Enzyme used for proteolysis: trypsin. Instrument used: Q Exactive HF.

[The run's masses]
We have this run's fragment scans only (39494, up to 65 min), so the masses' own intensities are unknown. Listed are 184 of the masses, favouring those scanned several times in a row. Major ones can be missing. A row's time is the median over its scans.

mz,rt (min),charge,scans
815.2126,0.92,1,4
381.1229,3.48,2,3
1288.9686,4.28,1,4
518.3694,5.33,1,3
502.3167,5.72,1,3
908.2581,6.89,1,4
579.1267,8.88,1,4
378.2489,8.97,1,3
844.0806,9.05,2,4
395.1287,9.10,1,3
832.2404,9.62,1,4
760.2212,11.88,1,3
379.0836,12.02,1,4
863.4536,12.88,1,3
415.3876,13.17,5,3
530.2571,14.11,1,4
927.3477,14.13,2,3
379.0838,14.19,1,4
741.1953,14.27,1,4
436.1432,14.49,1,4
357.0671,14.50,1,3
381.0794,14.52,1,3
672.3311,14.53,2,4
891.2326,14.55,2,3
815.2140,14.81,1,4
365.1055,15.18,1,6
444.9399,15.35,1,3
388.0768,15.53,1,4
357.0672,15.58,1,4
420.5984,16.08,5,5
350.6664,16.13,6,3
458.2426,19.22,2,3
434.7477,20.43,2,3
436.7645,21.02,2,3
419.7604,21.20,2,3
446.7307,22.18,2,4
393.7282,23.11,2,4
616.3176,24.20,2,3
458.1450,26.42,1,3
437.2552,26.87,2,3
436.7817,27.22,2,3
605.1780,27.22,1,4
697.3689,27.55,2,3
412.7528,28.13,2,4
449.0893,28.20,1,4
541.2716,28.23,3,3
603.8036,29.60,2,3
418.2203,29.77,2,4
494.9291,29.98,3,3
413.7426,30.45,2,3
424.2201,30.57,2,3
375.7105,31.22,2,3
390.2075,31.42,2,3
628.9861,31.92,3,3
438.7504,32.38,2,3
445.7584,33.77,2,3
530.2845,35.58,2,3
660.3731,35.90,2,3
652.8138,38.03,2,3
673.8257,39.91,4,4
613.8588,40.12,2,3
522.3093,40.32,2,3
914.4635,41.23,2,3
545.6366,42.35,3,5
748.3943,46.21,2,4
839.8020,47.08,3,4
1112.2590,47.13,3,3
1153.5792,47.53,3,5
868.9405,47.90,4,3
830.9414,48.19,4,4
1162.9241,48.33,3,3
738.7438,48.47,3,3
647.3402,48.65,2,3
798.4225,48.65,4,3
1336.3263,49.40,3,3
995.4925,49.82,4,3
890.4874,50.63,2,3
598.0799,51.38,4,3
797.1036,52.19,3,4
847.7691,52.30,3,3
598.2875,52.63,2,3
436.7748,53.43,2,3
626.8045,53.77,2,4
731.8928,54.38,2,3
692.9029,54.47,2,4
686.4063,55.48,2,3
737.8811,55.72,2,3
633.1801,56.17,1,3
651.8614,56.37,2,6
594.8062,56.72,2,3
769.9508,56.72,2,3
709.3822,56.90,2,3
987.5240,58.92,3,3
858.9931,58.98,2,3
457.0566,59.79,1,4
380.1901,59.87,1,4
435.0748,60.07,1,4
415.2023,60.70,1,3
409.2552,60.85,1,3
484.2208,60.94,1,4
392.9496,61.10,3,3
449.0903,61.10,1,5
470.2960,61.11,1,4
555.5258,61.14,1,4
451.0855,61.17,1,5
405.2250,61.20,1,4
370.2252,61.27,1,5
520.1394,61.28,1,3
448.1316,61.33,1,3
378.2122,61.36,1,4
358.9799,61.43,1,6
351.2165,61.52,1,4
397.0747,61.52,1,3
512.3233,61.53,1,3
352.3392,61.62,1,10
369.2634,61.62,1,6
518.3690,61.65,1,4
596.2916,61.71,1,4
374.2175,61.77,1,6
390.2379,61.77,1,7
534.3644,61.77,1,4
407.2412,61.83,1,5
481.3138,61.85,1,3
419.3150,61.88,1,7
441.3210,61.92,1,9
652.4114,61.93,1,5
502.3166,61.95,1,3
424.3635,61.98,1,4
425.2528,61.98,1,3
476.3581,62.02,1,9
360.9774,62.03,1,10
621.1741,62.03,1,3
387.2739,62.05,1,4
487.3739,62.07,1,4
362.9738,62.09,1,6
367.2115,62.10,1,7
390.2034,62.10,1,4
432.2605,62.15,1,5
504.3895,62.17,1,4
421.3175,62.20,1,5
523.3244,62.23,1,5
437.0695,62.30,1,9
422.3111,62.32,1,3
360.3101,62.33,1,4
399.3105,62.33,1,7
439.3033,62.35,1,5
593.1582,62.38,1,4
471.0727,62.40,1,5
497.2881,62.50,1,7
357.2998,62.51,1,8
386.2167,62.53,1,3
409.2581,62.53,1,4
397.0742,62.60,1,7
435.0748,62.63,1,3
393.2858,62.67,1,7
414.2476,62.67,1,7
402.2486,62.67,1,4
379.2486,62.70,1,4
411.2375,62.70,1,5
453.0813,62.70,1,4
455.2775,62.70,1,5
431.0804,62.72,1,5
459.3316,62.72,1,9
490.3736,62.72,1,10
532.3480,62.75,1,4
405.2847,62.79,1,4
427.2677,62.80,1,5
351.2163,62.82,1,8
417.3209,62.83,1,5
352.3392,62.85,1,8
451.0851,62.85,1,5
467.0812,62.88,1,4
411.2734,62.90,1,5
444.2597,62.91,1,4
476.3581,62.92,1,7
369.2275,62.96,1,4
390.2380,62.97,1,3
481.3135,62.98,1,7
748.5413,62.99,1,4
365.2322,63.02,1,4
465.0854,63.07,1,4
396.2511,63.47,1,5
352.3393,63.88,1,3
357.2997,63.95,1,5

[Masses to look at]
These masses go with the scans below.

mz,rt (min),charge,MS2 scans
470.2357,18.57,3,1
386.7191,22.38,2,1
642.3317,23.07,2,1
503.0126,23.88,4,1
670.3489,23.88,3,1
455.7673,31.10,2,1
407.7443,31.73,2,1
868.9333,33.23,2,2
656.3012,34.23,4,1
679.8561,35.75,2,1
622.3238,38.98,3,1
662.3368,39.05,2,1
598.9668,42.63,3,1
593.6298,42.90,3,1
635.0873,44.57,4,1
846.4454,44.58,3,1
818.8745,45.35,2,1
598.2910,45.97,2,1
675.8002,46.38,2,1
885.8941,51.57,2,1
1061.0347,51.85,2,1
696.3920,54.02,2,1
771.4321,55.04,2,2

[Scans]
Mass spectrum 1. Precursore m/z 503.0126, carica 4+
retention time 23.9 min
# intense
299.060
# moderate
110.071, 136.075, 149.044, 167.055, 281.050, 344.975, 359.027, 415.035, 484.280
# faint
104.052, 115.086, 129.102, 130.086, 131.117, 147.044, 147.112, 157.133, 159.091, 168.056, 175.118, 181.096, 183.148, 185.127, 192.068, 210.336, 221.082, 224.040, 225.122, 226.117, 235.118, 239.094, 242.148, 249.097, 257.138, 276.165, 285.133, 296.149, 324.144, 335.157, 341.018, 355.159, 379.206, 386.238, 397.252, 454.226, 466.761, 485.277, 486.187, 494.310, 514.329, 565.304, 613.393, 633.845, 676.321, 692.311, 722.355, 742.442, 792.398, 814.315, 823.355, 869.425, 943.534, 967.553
Matches:
1. YQQHGMSPLPQEVKPAAK (prob. 90%)
What each peak is:
136.075	immonium Y
110.071	immonium H
484.280	y9++
129.102	y1-H2O+
386.238	y4+
147.112	y1+
967.553	y9+
742.442	y7+
130.086	y1-NH3+
355.159	int. PQE
514.329	y5+
454.226	int. PQEV
104.052	immonium M

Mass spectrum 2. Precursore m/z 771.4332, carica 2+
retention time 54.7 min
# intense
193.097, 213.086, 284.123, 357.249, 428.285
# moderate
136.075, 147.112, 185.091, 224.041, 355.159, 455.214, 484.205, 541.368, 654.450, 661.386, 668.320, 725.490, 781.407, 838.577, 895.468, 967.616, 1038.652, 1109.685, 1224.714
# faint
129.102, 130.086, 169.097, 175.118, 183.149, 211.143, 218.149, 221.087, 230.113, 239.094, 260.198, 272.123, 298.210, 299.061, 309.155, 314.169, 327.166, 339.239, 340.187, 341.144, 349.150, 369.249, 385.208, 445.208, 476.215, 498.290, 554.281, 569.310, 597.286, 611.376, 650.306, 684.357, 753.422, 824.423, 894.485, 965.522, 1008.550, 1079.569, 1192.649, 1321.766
Matches:
1. GYPDAAELALLAPLK (prob. 99%)
What each peak is:
357.249	y3+
284.123	int. PDA
213.086	int. PD
193.097	a2+
428.285	y4+
725.490	y7+
136.075	immonium Y
838.577	y8+
967.616	y9+
1038.652	y10+
1109.685	y11+
147.112	y1+
484.205	int. PDAAE
1224.714	y12+
654.450	y6+
541.368	y5+
355.159	int. PDAA
661.386	y13++
185.091	int. PD-CO
1321.766	y13+
597.286	int. PDAAEL
129.102	y1-H2O+
183.149	int. PL-CO
130.086	y1-NH3+
211.143	int. PL
385.208	int. AAEL
339.239	y3-H2O+
260.198	y2+
369.249	int. ALLA
298.210	int. LAL
314.169	int. AEL
169.097	int. AP
272.123	int. AAE
Probably mixed in: QGYLAIAPELYFR, charge 2, m/z 770.91; its peaks: y1+ 175.118, b3+ 349.150, y6+ 824.423, y7+ 895.468, y8+ 1008.550

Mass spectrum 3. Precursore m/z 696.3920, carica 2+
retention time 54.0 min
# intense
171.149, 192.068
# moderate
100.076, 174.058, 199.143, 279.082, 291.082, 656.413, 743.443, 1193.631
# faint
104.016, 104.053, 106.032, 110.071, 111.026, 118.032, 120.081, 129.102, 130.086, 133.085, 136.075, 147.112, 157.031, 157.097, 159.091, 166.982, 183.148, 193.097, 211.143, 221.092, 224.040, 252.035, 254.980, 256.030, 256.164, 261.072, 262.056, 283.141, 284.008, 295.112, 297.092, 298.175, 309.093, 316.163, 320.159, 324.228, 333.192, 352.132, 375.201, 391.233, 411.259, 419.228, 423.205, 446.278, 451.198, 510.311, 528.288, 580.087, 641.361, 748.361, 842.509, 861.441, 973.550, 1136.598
Matches:
1. VVGYMVSPLLWK (prob. 99%)
What each peak is:
171.149	a2+
199.143	b2+
1193.631	y10+
743.443	y6+
656.413	y5+
256.164	b3+
973.550	y8+
136.075	immonium Y
842.509	y7+
333.192	y2+
352.132	int. GYM
391.233	a4+
446.278	y3+
324.228	int. PLL
298.175	int. SPL
320.159	int. VGY
147.112	y1+
104.053	immonium M
451.198	int. VGYM
411.259	int. SPLL
159.091	immonium W
129.102	y1-H2O+
130.086	y1-NH3+
316.163	y2-NH3+
419.228	b4+

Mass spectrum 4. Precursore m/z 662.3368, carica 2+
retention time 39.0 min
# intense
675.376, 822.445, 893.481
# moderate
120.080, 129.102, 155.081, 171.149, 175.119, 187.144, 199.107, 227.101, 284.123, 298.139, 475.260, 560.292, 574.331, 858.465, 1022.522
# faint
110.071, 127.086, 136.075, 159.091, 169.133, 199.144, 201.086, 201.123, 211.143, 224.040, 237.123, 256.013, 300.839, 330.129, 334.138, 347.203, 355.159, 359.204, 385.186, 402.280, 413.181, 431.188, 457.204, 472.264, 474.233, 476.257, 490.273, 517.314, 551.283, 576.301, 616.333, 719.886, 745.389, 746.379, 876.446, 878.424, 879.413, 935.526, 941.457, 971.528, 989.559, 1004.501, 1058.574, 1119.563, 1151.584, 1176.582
Matches:
1. FGPEAFTVQATR (prob. 99%)
What each peak is:
822.445	y7+
893.481	y8+
675.376	y6+
120.080	immonium F
227.101	int. PE
298.139	int. PEA
1022.522	y9+
175.119	y1+
199.107	int. PE-CO
560.292	y10++
574.331	y5+
475.260	y4+
155.081	int. GP
284.123	int. GPE
355.159	int. GPEA
127.086	int. GP-CO
201.123	int. TV
347.203	y3+
551.283	y10-H2O++
201.086	int. EA
876.446	y8-NH3+
431.188	b4+
413.181	b4-H2O+

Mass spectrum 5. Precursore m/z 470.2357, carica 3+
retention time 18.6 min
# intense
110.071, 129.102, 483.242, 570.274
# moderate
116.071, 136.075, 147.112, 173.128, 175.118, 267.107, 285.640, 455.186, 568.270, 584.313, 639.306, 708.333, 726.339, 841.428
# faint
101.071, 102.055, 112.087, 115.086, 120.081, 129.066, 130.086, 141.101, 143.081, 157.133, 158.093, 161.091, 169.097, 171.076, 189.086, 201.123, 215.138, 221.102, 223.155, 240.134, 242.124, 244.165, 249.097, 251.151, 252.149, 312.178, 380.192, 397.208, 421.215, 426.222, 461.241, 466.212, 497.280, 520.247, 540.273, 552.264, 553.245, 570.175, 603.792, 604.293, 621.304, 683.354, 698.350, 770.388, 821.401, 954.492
Matches: not identified

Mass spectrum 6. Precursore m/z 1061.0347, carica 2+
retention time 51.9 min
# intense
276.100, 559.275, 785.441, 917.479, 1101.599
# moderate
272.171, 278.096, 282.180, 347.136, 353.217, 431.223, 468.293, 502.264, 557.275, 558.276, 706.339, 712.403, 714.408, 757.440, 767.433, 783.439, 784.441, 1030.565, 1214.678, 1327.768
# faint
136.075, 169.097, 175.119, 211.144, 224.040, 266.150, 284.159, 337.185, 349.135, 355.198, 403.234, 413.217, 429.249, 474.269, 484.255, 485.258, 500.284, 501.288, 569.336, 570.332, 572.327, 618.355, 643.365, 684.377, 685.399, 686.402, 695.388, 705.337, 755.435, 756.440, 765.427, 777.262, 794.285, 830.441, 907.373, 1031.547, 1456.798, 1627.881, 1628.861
Matches:
1. YDSQGNELIAISNFTPVPR (prob. 99%)
What each peak is:
1101.599	y10+
917.479	y8+
1214.678	y11+
1030.565	y9+
1327.768	y12+
468.293	y4+
272.171	y2+
1627.881	y15+
569.336	y5+
1456.798	y13+
136.075	immonium Y
830.441	y7+
794.285	b7+
777.262	b7-NH3+
907.373	b8+
175.119	y1+

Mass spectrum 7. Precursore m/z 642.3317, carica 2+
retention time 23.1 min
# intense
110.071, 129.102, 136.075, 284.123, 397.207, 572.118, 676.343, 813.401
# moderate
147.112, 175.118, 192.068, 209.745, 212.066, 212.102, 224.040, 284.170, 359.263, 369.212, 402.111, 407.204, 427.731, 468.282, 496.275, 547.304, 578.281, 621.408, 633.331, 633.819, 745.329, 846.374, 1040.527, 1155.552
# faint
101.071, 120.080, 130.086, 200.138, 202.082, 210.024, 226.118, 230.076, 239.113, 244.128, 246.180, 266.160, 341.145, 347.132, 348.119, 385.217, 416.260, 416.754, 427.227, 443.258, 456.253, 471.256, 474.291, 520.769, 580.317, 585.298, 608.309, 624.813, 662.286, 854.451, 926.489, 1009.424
Matches:
1. KDNLHEMLQR (prob. 99%)
What each peak is:
813.401	y6+
676.343	y5+
110.071	immonium H
175.118	y1+
547.304	y4+
633.819	parent-NH3++
1155.552	y9+
578.281	y9++
1040.527	y8+
407.204	y6++
226.118	b2-H2O+
520.769	y8++
926.489	y7+
341.145	b3-NH3+
443.258	a4+
580.317	a5+
244.128	b2+
608.309	b5+
471.256	b4+
101.071	immonium Q
416.260	y3+

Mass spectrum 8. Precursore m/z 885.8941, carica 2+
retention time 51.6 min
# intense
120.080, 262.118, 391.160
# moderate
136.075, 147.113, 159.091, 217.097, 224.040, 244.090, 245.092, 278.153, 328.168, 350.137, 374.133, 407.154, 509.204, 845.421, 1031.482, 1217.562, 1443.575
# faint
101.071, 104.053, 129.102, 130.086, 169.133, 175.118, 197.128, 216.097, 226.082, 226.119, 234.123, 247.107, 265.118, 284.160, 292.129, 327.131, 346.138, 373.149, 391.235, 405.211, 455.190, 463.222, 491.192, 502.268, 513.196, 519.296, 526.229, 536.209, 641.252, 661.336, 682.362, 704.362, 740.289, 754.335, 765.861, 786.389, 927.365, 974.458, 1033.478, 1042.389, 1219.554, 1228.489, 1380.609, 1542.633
Matches:
1. FNEYWGEYYQIMK (prob. 99%)
What each peak is:
120.080	immonium F
262.118	b2+
391.160	b3+
1031.482	y8+
1217.562	y9+
245.092	b2-NH3+
136.075	immonium Y
159.091	immonium W
374.133	b3-NH3+
147.113	y1+
244.090	int. NE
278.153	y2+
845.421	y6+
407.154	int. NEY
519.296	y4+
682.362	y5+
455.190	int. YYQ
391.235	y3+
502.268	y4-NH3+
292.129	int. YQ
1380.609	y10+
234.123	a2+
129.102	y1-H2O+
327.131	int. YY
226.082	int. NE-H2O
130.086	y1-NH3+
104.053	immonium M
373.149	b3-H2O+
513.196	int. GEYY
405.211	int. YQI
216.097	int. NE-CO
974.458	y7+
101.071	immonium Q
536.209	b4-H2O+

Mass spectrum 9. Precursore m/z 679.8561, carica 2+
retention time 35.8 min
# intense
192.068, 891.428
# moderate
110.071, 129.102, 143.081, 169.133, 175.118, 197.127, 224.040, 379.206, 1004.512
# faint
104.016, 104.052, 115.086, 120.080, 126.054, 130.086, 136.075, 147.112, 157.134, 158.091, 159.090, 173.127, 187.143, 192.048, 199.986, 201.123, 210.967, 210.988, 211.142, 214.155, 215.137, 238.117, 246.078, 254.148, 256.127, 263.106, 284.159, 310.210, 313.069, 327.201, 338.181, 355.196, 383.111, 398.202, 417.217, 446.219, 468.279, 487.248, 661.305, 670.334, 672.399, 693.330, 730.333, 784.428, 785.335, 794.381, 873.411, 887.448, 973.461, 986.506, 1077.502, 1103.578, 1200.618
Matches:
1. ASPVLPTAQDGFR (prob. 99%)
What each peak is:
891.428	y8+
175.118	y1+
1004.512	y9+
379.206	y3+
310.210	int. PVL
355.196	b4+
120.080	immonium F
238.117	b3-H2O+
256.127	b3+
446.219	y8++
327.201	a4+
794.381	y7+
873.411	y8-H2O+
284.159	int. SPV
1103.578	y10+
986.506	y9-H2O+
693.330	y6+
468.279	b5+
158.091	y1-NH3+
398.202	int. PTAQ
1200.618	y11+

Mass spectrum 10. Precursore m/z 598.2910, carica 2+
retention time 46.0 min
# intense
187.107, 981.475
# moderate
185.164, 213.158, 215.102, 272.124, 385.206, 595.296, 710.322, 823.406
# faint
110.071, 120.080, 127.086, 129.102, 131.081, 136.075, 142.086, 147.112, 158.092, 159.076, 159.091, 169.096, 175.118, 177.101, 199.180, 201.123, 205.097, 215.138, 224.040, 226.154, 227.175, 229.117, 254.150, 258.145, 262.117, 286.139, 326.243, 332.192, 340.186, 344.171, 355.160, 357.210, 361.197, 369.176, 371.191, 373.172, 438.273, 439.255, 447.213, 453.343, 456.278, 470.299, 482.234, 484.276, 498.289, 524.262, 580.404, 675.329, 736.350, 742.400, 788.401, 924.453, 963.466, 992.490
Matches:
1. DVGTLDAYWR (prob. 99%)
What each peak is:
187.107	a2+
981.475	y8+
595.296	y4+
710.322	y5+
215.102	b2+
823.406	y6+
272.124	b3+
175.118	y1+
963.466	y8-H2O+
524.262	y3+
159.091	immonium W
924.453	y7+
136.075	immonium Y
344.171	y2-NH3+
355.160	b4-H2O+
361.197	y2+
159.076	int. GT
482.234	y8-H2O++
229.117	int. LD
131.081	int. GT-CO
258.145	int. VGT
373.172	b4+
201.123	int. LD-CO
215.138	int. TL
158.092	y1-NH3+

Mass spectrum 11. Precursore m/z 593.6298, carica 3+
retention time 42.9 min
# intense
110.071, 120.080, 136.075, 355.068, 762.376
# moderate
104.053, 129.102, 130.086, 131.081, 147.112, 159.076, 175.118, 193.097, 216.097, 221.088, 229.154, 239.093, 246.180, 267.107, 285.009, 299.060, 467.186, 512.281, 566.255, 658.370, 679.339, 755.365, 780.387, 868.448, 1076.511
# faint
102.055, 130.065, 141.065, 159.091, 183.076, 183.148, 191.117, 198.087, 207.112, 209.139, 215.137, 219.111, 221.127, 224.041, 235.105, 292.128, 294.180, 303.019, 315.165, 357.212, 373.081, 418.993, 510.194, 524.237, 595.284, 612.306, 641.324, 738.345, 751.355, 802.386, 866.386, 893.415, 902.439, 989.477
Matches:
1. (ac)-SAEHVLTMLNEHEVK (prob. 99%)
What each peak is:
110.071	immonium H
762.376	b7-H2O+
566.255	b5+
467.186	b4+
129.102	y1-H2O+
755.365	y6+
104.053	immonium M
229.154	y2-NH3+
147.112	y1+
679.339	b6+
780.387	b7+
130.086	y1-NH3+
868.448	y7+
246.180	y2+
512.281	y4+
893.415	b8-H2O+
102.055	a1+
183.076	b2-H2O+
641.324	y5+
510.194	int. NEHE
738.345	y6-NH3+
357.212	y3-H2O+

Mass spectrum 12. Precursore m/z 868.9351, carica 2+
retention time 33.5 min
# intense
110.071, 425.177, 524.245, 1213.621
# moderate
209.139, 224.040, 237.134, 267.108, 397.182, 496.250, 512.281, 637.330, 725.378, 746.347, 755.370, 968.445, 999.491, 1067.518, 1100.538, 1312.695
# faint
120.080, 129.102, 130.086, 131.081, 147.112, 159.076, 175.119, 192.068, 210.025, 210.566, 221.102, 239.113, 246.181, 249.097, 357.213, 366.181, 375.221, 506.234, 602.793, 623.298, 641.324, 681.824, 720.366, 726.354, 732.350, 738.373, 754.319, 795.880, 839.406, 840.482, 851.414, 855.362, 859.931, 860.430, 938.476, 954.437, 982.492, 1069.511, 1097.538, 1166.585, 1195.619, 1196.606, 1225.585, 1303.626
Against scan 11, the neutral mass is about 42.01 Da lighter. Recurring here: that scan's y1+, y2+, y4+, y5+ and y6+. Moved by the same mass: scan 11's b4+ to 425.177, b5+ to 524.245, b6+ to 637.330, b7+ to 738.373.
Matches:
1. SAEHVLTMLNEHEVK (prob. 99%)
What each peak is:
524.245	b5+
425.177	b4+
110.071	immonium H
1213.621	y10+
496.250	a5+
1100.538	y9+
267.108	int. EH
397.182	a4+
637.330	b6+
746.347	b13++
1312.695	y11+
512.281	y4+
237.134	int. HV
725.378	y12++
999.491	y8+
755.370	y6+
209.139	int. HV-CO
738.373	b7+
681.824	b12++
851.414	b8-H2O+
357.213	y3-H2O+
129.102	y1-H2O+
249.097	int. EH-H2O
720.366	b7-H2O+
147.112	y1+
1225.585	b11+
246.181	y2+
860.430	parent-H2O++ iso1
159.076	b2+
375.221	y3+
641.324	y5+
982.492	b9+
795.880	b14++
131.081	a2+
239.113	int. EH-CO
506.234	b5-H2O+
1195.619	y10-H2O+
130.086	y1-NH3+
859.931	parent-H2O++

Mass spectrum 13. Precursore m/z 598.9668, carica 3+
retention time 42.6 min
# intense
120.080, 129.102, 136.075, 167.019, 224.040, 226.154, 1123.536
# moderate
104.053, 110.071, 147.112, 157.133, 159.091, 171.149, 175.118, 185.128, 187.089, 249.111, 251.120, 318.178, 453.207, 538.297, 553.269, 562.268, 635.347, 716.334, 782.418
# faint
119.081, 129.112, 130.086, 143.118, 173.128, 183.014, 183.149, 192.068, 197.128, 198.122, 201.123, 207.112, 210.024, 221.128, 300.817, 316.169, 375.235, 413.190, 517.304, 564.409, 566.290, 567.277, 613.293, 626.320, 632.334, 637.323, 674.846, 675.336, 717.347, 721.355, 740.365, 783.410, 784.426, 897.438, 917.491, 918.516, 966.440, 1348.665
Matches:
1. LAMMPKPEDFPYTVR (prob. 99%)
What each peak is:
1123.536	y9+
226.154	int. PK
120.080	immonium F
136.075	immonium Y
157.133	a2+
175.118	y1+
635.347	y5+
185.128	b2+
553.269	y9-H2O++
782.418	y6+
104.053	immonium M
562.268	y9++
538.297	y4+
318.178	y5++
316.169	b3+
567.277	int. PKPED
897.438	y7+
626.320	y10++
674.846	y11++
740.365	y12++
173.128	int. TV-CO
201.123	int. TV
375.235	y3+
129.112	immonium R

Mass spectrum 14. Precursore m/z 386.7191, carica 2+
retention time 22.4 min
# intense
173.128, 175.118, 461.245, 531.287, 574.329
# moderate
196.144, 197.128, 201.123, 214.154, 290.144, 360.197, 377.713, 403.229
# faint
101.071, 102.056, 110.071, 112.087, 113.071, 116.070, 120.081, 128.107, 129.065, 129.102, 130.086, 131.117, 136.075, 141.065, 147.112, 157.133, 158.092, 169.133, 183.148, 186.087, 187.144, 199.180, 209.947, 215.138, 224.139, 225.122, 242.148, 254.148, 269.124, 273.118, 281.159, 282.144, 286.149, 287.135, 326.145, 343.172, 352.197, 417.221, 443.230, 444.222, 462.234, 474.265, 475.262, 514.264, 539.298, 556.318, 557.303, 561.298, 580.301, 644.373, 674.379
Matches:
1. QLGAIDR (prob. 99%)
What each peak is:
531.287	y5+
175.118	y1+
403.229	y3+
377.713	parent-H2O++
290.144	y2+
214.154	a2+
225.122	b2-NH3+
101.071	a1+
644.373	y6+
224.139	b2-H2O+
474.265	y4+
273.118	y2-NH3+
158.092	y1-NH3+
242.148	b2+
112.087	immonium R-NH3
282.144	b3-NH3+
514.264	y5-NH3+
580.301	b6-H2O+
352.197	b4-H2O+
281.159	b3-H2O+

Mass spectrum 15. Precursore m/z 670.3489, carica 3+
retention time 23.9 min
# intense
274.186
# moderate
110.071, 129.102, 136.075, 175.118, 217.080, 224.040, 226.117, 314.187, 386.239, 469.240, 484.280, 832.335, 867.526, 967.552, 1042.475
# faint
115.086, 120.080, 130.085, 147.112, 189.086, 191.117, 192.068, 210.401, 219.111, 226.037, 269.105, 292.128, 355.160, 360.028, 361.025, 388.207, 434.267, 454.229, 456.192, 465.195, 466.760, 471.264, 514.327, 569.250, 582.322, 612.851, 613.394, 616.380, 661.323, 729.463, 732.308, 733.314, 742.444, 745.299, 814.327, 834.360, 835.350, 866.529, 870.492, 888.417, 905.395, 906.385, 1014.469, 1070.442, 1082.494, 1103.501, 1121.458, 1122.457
Same neutral mass as scan 1, in a different charge state and at about the same time. The peaks in common include that scan's y1+, y4+, y5+, y7+, y9+ and y9++.
Matches:
1. YQQHGMSPLPQEVKPAAK (prob. 99%)
What each peak is:
484.280	y9++
129.102	y1-H2O+
967.552	y9+
386.239	y4+
832.335	b7+
136.075	immonium Y
1042.475	b9+
110.071	immonium H
355.160	int. PQE
814.327	b7-H2O+
454.229	int. PQEV
742.444	y7+
147.112	y1+
514.327	y5+
870.492	y8+
456.192	b8-H2O++
582.322	int. PQEVK
613.394	y6+
745.299	b6+
292.128	b2+
130.085	y1-NH3+
465.195	b8++

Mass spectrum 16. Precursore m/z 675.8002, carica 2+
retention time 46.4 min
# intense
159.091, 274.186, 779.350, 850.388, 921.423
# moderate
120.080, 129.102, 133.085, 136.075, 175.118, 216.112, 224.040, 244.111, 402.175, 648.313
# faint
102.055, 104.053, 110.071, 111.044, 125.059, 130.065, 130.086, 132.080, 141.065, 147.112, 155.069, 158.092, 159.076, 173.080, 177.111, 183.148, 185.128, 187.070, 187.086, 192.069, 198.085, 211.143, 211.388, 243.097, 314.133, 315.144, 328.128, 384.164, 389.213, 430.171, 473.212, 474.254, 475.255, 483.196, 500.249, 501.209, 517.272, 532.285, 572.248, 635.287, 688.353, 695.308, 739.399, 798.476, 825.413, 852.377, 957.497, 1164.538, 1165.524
Matches:
1. GEGWAAMMQDVR (prob. 99%)
What each peak is:
921.423	y8+
850.388	y7+
274.186	y2+
159.091	immonium W
779.350	y6+
648.313	y5+
175.118	y1+
402.175	a4+
187.070	b2+
159.076	a2+
315.144	int. GWA
1164.538	y10+
517.272	y4+
473.212	a5+
104.053	immonium M
501.209	b5+
389.213	y3+
430.171	b4+
102.055	immonium E
483.196	b5-H2O+
572.248	b6+
500.249	y4-NH3+
158.092	y1-NH3+

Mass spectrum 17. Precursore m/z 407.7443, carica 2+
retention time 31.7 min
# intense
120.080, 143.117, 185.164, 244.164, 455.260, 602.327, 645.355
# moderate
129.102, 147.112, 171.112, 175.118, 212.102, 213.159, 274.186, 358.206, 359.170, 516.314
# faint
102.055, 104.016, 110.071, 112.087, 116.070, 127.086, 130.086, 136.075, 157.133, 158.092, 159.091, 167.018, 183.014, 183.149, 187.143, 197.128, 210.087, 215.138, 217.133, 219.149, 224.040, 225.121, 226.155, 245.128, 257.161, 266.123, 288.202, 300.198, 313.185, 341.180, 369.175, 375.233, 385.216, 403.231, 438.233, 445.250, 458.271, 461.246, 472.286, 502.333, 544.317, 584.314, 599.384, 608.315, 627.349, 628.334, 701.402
Matches:
1. LVFPNPK (prob. 98%)
What each peak is:
185.164	a2+
602.327	y5+
120.080	immonium F
244.164	y2+
455.260	y4+
129.102	y1-H2O+
213.159	b2+
147.112	y1+
358.206	y3+
212.102	int. PN
359.170	int. FPN
130.086	y1-NH3+
226.155	y2-H2O+
245.128	int. FP
438.233	y4-NH3+
217.133	int. FP-CO
341.180	y3-NH3+

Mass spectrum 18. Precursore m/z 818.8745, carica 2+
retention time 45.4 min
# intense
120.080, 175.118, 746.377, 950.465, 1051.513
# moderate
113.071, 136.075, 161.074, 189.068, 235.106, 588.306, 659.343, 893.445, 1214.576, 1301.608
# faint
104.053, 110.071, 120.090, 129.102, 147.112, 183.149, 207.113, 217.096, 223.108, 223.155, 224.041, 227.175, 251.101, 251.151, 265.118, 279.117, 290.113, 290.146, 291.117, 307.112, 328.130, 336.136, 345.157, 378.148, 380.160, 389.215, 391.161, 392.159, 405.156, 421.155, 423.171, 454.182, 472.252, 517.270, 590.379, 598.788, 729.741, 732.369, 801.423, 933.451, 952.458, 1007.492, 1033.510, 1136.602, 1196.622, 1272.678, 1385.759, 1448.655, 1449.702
Matches:
1. GMFSYTGFSAAQVDR (prob. 99%)
What each peak is:
120.080	immonium F
1051.513	y10+
950.465	y9+
175.118	y1+
746.377	y7+
1301.608	y12+
1214.576	y11+
136.075	immonium Y
189.068	b2+
893.445	y8+
659.343	y6+
588.306	y5+
235.106	int. FS
161.074	a2+
336.136	b3+
405.156	b4-H2O+
517.270	y4+
207.113	int. FS-CO
389.215	y3+
423.171	b4+
223.108	int. SY-CO
104.053	immonium M
290.146	y2+
279.117	int. MF
217.096	int. FS-H2O
598.788	y11-H2O++
1033.510	y10-H2O+
265.118	int. YT
251.101	int. SY

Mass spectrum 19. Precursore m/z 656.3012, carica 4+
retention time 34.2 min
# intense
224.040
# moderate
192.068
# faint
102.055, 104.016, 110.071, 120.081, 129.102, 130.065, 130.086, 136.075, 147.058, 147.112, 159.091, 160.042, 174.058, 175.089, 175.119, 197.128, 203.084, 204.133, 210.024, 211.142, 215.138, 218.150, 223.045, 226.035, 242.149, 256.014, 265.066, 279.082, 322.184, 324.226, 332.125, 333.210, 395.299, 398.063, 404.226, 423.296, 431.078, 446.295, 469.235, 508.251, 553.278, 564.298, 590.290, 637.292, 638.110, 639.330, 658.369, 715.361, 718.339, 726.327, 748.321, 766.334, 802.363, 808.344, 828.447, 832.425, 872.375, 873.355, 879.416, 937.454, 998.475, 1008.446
Matches:
1. KLHVC[+71.0371]GNNPAC[+71.0371]DGYEIEEGEFR (prob. 90%)
What each peak is:
136.075	immonium Y
766.334	y6+
637.292	y5+
508.251	y4+
175.119	y1+
102.055	immonium E
879.416	y7+
322.184	y2+
726.327	b13++
110.071	immonium H
120.081	immonium F
469.235	b8++
1008.446	y8+
937.454	b8+
748.321	y6-H2O+
872.375	b15++
553.278	b10++

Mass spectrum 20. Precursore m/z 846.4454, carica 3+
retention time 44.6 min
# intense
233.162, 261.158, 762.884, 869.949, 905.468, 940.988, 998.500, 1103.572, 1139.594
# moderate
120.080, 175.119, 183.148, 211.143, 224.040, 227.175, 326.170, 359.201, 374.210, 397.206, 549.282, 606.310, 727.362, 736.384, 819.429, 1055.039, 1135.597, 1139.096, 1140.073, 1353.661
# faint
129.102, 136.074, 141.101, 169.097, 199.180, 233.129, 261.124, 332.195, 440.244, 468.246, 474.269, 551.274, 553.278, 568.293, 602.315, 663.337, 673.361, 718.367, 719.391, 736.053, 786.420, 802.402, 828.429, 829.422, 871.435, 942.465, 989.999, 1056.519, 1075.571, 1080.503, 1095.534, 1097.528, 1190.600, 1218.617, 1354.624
Matches:
1. LFAPLDAATLAQVEPQYRPSHGR (prob. 99%)
What each peak is:
1103.572	y20++
1139.594	y21++ iso1
261.158	b2+
233.162	a2+
998.500	y18++
869.949	y15++
940.988	y17++
905.468	y16++
762.884	y13++
120.080	immonium F
1139.096	y21++
183.148	int. PL-CO
326.170	int. PLD
819.429	y14++
549.282	y9++
175.119	y1+
1055.039	y19++
736.384	y20+++ iso1
397.206	int. APLD
727.362	y12++
211.143	int. PL
663.337	y11++
169.097	int. AP
736.053	y20+++
332.195	b3+
468.246	int. PLDAA
989.999	y18-NH3++
141.101	int. AP-CO
553.278	y5+
718.367	y12-H2O++
136.074	immonium Y

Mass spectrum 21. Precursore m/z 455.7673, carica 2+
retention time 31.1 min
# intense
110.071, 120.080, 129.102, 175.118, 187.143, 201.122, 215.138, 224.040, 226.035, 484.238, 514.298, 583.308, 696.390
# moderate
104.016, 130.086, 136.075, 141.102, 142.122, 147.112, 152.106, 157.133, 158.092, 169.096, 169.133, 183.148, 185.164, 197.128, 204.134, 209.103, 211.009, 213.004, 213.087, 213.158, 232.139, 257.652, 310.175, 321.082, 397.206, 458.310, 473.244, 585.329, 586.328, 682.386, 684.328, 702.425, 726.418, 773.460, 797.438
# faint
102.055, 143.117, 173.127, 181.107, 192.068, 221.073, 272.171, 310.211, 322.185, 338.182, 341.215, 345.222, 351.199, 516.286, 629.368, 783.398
Matches:
1. ITLVSSYK (prob. 99%)
What each peak is:
129.102	y1-H2O+
696.390	y6+
187.143	a2+
484.238	y4+
215.138	b2+
583.308	y5+
797.438	y7+
147.112	y1+
136.075	immonium Y
130.086	y1-NH3+
310.175	y2+
397.206	y3+
197.128	b2-H2O+
310.211	b3-H2O+

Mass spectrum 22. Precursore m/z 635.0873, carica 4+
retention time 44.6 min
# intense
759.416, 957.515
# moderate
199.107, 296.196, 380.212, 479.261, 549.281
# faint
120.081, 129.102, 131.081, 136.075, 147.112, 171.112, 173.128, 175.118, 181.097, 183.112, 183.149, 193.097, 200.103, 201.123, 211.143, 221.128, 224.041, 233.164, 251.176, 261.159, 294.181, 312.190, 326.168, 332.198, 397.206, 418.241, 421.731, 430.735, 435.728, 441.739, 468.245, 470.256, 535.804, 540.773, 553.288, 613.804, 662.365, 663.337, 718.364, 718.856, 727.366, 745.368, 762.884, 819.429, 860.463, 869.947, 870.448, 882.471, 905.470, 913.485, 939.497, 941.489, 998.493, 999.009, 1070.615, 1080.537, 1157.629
Same neutral mass as scan 20, at another charge and at about the same time. Shared peaks include that scan's y9++, y11++, y12++, y13++, y14++, y15++, y16++ and y18++.
Matches:
1. LFAPLDAATLAQVEPQYRPSHGR (prob. 99%)
What each peak is:
549.281	y9++
762.884	y13++
727.366	y12++
663.337	y11++
233.164	a2+
120.081	immonium F
870.448	y15++ iso1
261.159	b2+
136.075	immonium Y
175.118	y1+
613.804	y10++
819.429	y14++
326.168	int. PLD
869.947	y15++
718.856	y12-NH3++
397.206	int. APLD
468.245	int. PLDAA
718.364	y12-H2O++
540.773	y9-NH3++
553.288	y5+
905.470	y16++
1080.537	y9-NH3+
998.493	y18++
332.198	b3+
882.471	b9-H2O+
Probably mixed in: ISLPTPIMSGVR, charge 2, m/z 635.86; its peaks: b2+ 201.123, y4+ 418.241, y6+ 662.365, y7+ 759.416, y8+ 860.463, y9+ 957.515, y11+ 1157.629

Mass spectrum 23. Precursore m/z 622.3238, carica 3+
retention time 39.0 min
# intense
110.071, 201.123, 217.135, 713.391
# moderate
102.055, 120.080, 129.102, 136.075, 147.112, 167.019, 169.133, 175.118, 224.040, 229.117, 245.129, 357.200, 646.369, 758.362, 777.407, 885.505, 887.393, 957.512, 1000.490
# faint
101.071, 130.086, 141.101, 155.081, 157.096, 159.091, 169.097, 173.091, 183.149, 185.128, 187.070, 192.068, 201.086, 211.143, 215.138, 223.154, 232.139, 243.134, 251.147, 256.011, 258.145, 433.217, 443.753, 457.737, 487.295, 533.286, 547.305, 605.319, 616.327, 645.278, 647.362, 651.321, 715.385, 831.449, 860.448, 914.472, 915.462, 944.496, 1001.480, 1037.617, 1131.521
Matches:
1. EALHLTGTQHMLNLMR (prob. 90%)
What each peak is:
110.071	immonium H
175.118	y1+
777.407	y6+
646.369	y5+
102.055	a1+
914.472	y7+
533.286	y4+
101.071	immonium Q
651.321	y11++
457.737	y7++
201.086	b2+
433.217	b4-H2O+
173.091	a2+

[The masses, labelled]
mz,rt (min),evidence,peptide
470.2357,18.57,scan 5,unknown
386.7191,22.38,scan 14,QLGAIDR
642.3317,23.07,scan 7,KDNLHEMLQR
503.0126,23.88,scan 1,YQQHGMSPLPQEVKPAAK
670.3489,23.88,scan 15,YQQHGMSPLPQEVKPAAK
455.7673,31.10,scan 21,ITLVSSYK
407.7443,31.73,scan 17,LVFPNPK
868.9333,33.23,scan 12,SAEHVLTMLNEHEVK
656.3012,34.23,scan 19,KLHVC[+71.0371]GNNPAC[+71.0371]DGYEIEEGEFR
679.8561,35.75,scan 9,ASPVLPTAQDGFR
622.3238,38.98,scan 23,EALHLTGTQHMLNLMR
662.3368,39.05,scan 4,FGPEAFTVQATR
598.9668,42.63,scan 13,LAMMPKPEDFPYTVR
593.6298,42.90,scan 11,(ac)-SAEHVLTMLNEHEVK
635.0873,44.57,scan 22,LFAPLDAATLAQVEPQYRPSHGR
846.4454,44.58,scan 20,LFAPLDAATLAQVEPQYRPSHGR
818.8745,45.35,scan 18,GMFSYTGFSAAQVDR
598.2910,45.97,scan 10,DVGTLDAYWR
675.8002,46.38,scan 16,GEGWAAMMQDVR
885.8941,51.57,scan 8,FNEYWGEYYQIMK
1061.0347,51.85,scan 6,YDSQGNELIAISNFTPVPR
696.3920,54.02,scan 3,VVGYMVSPLLWK
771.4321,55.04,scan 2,GYPDAAELALLAPLK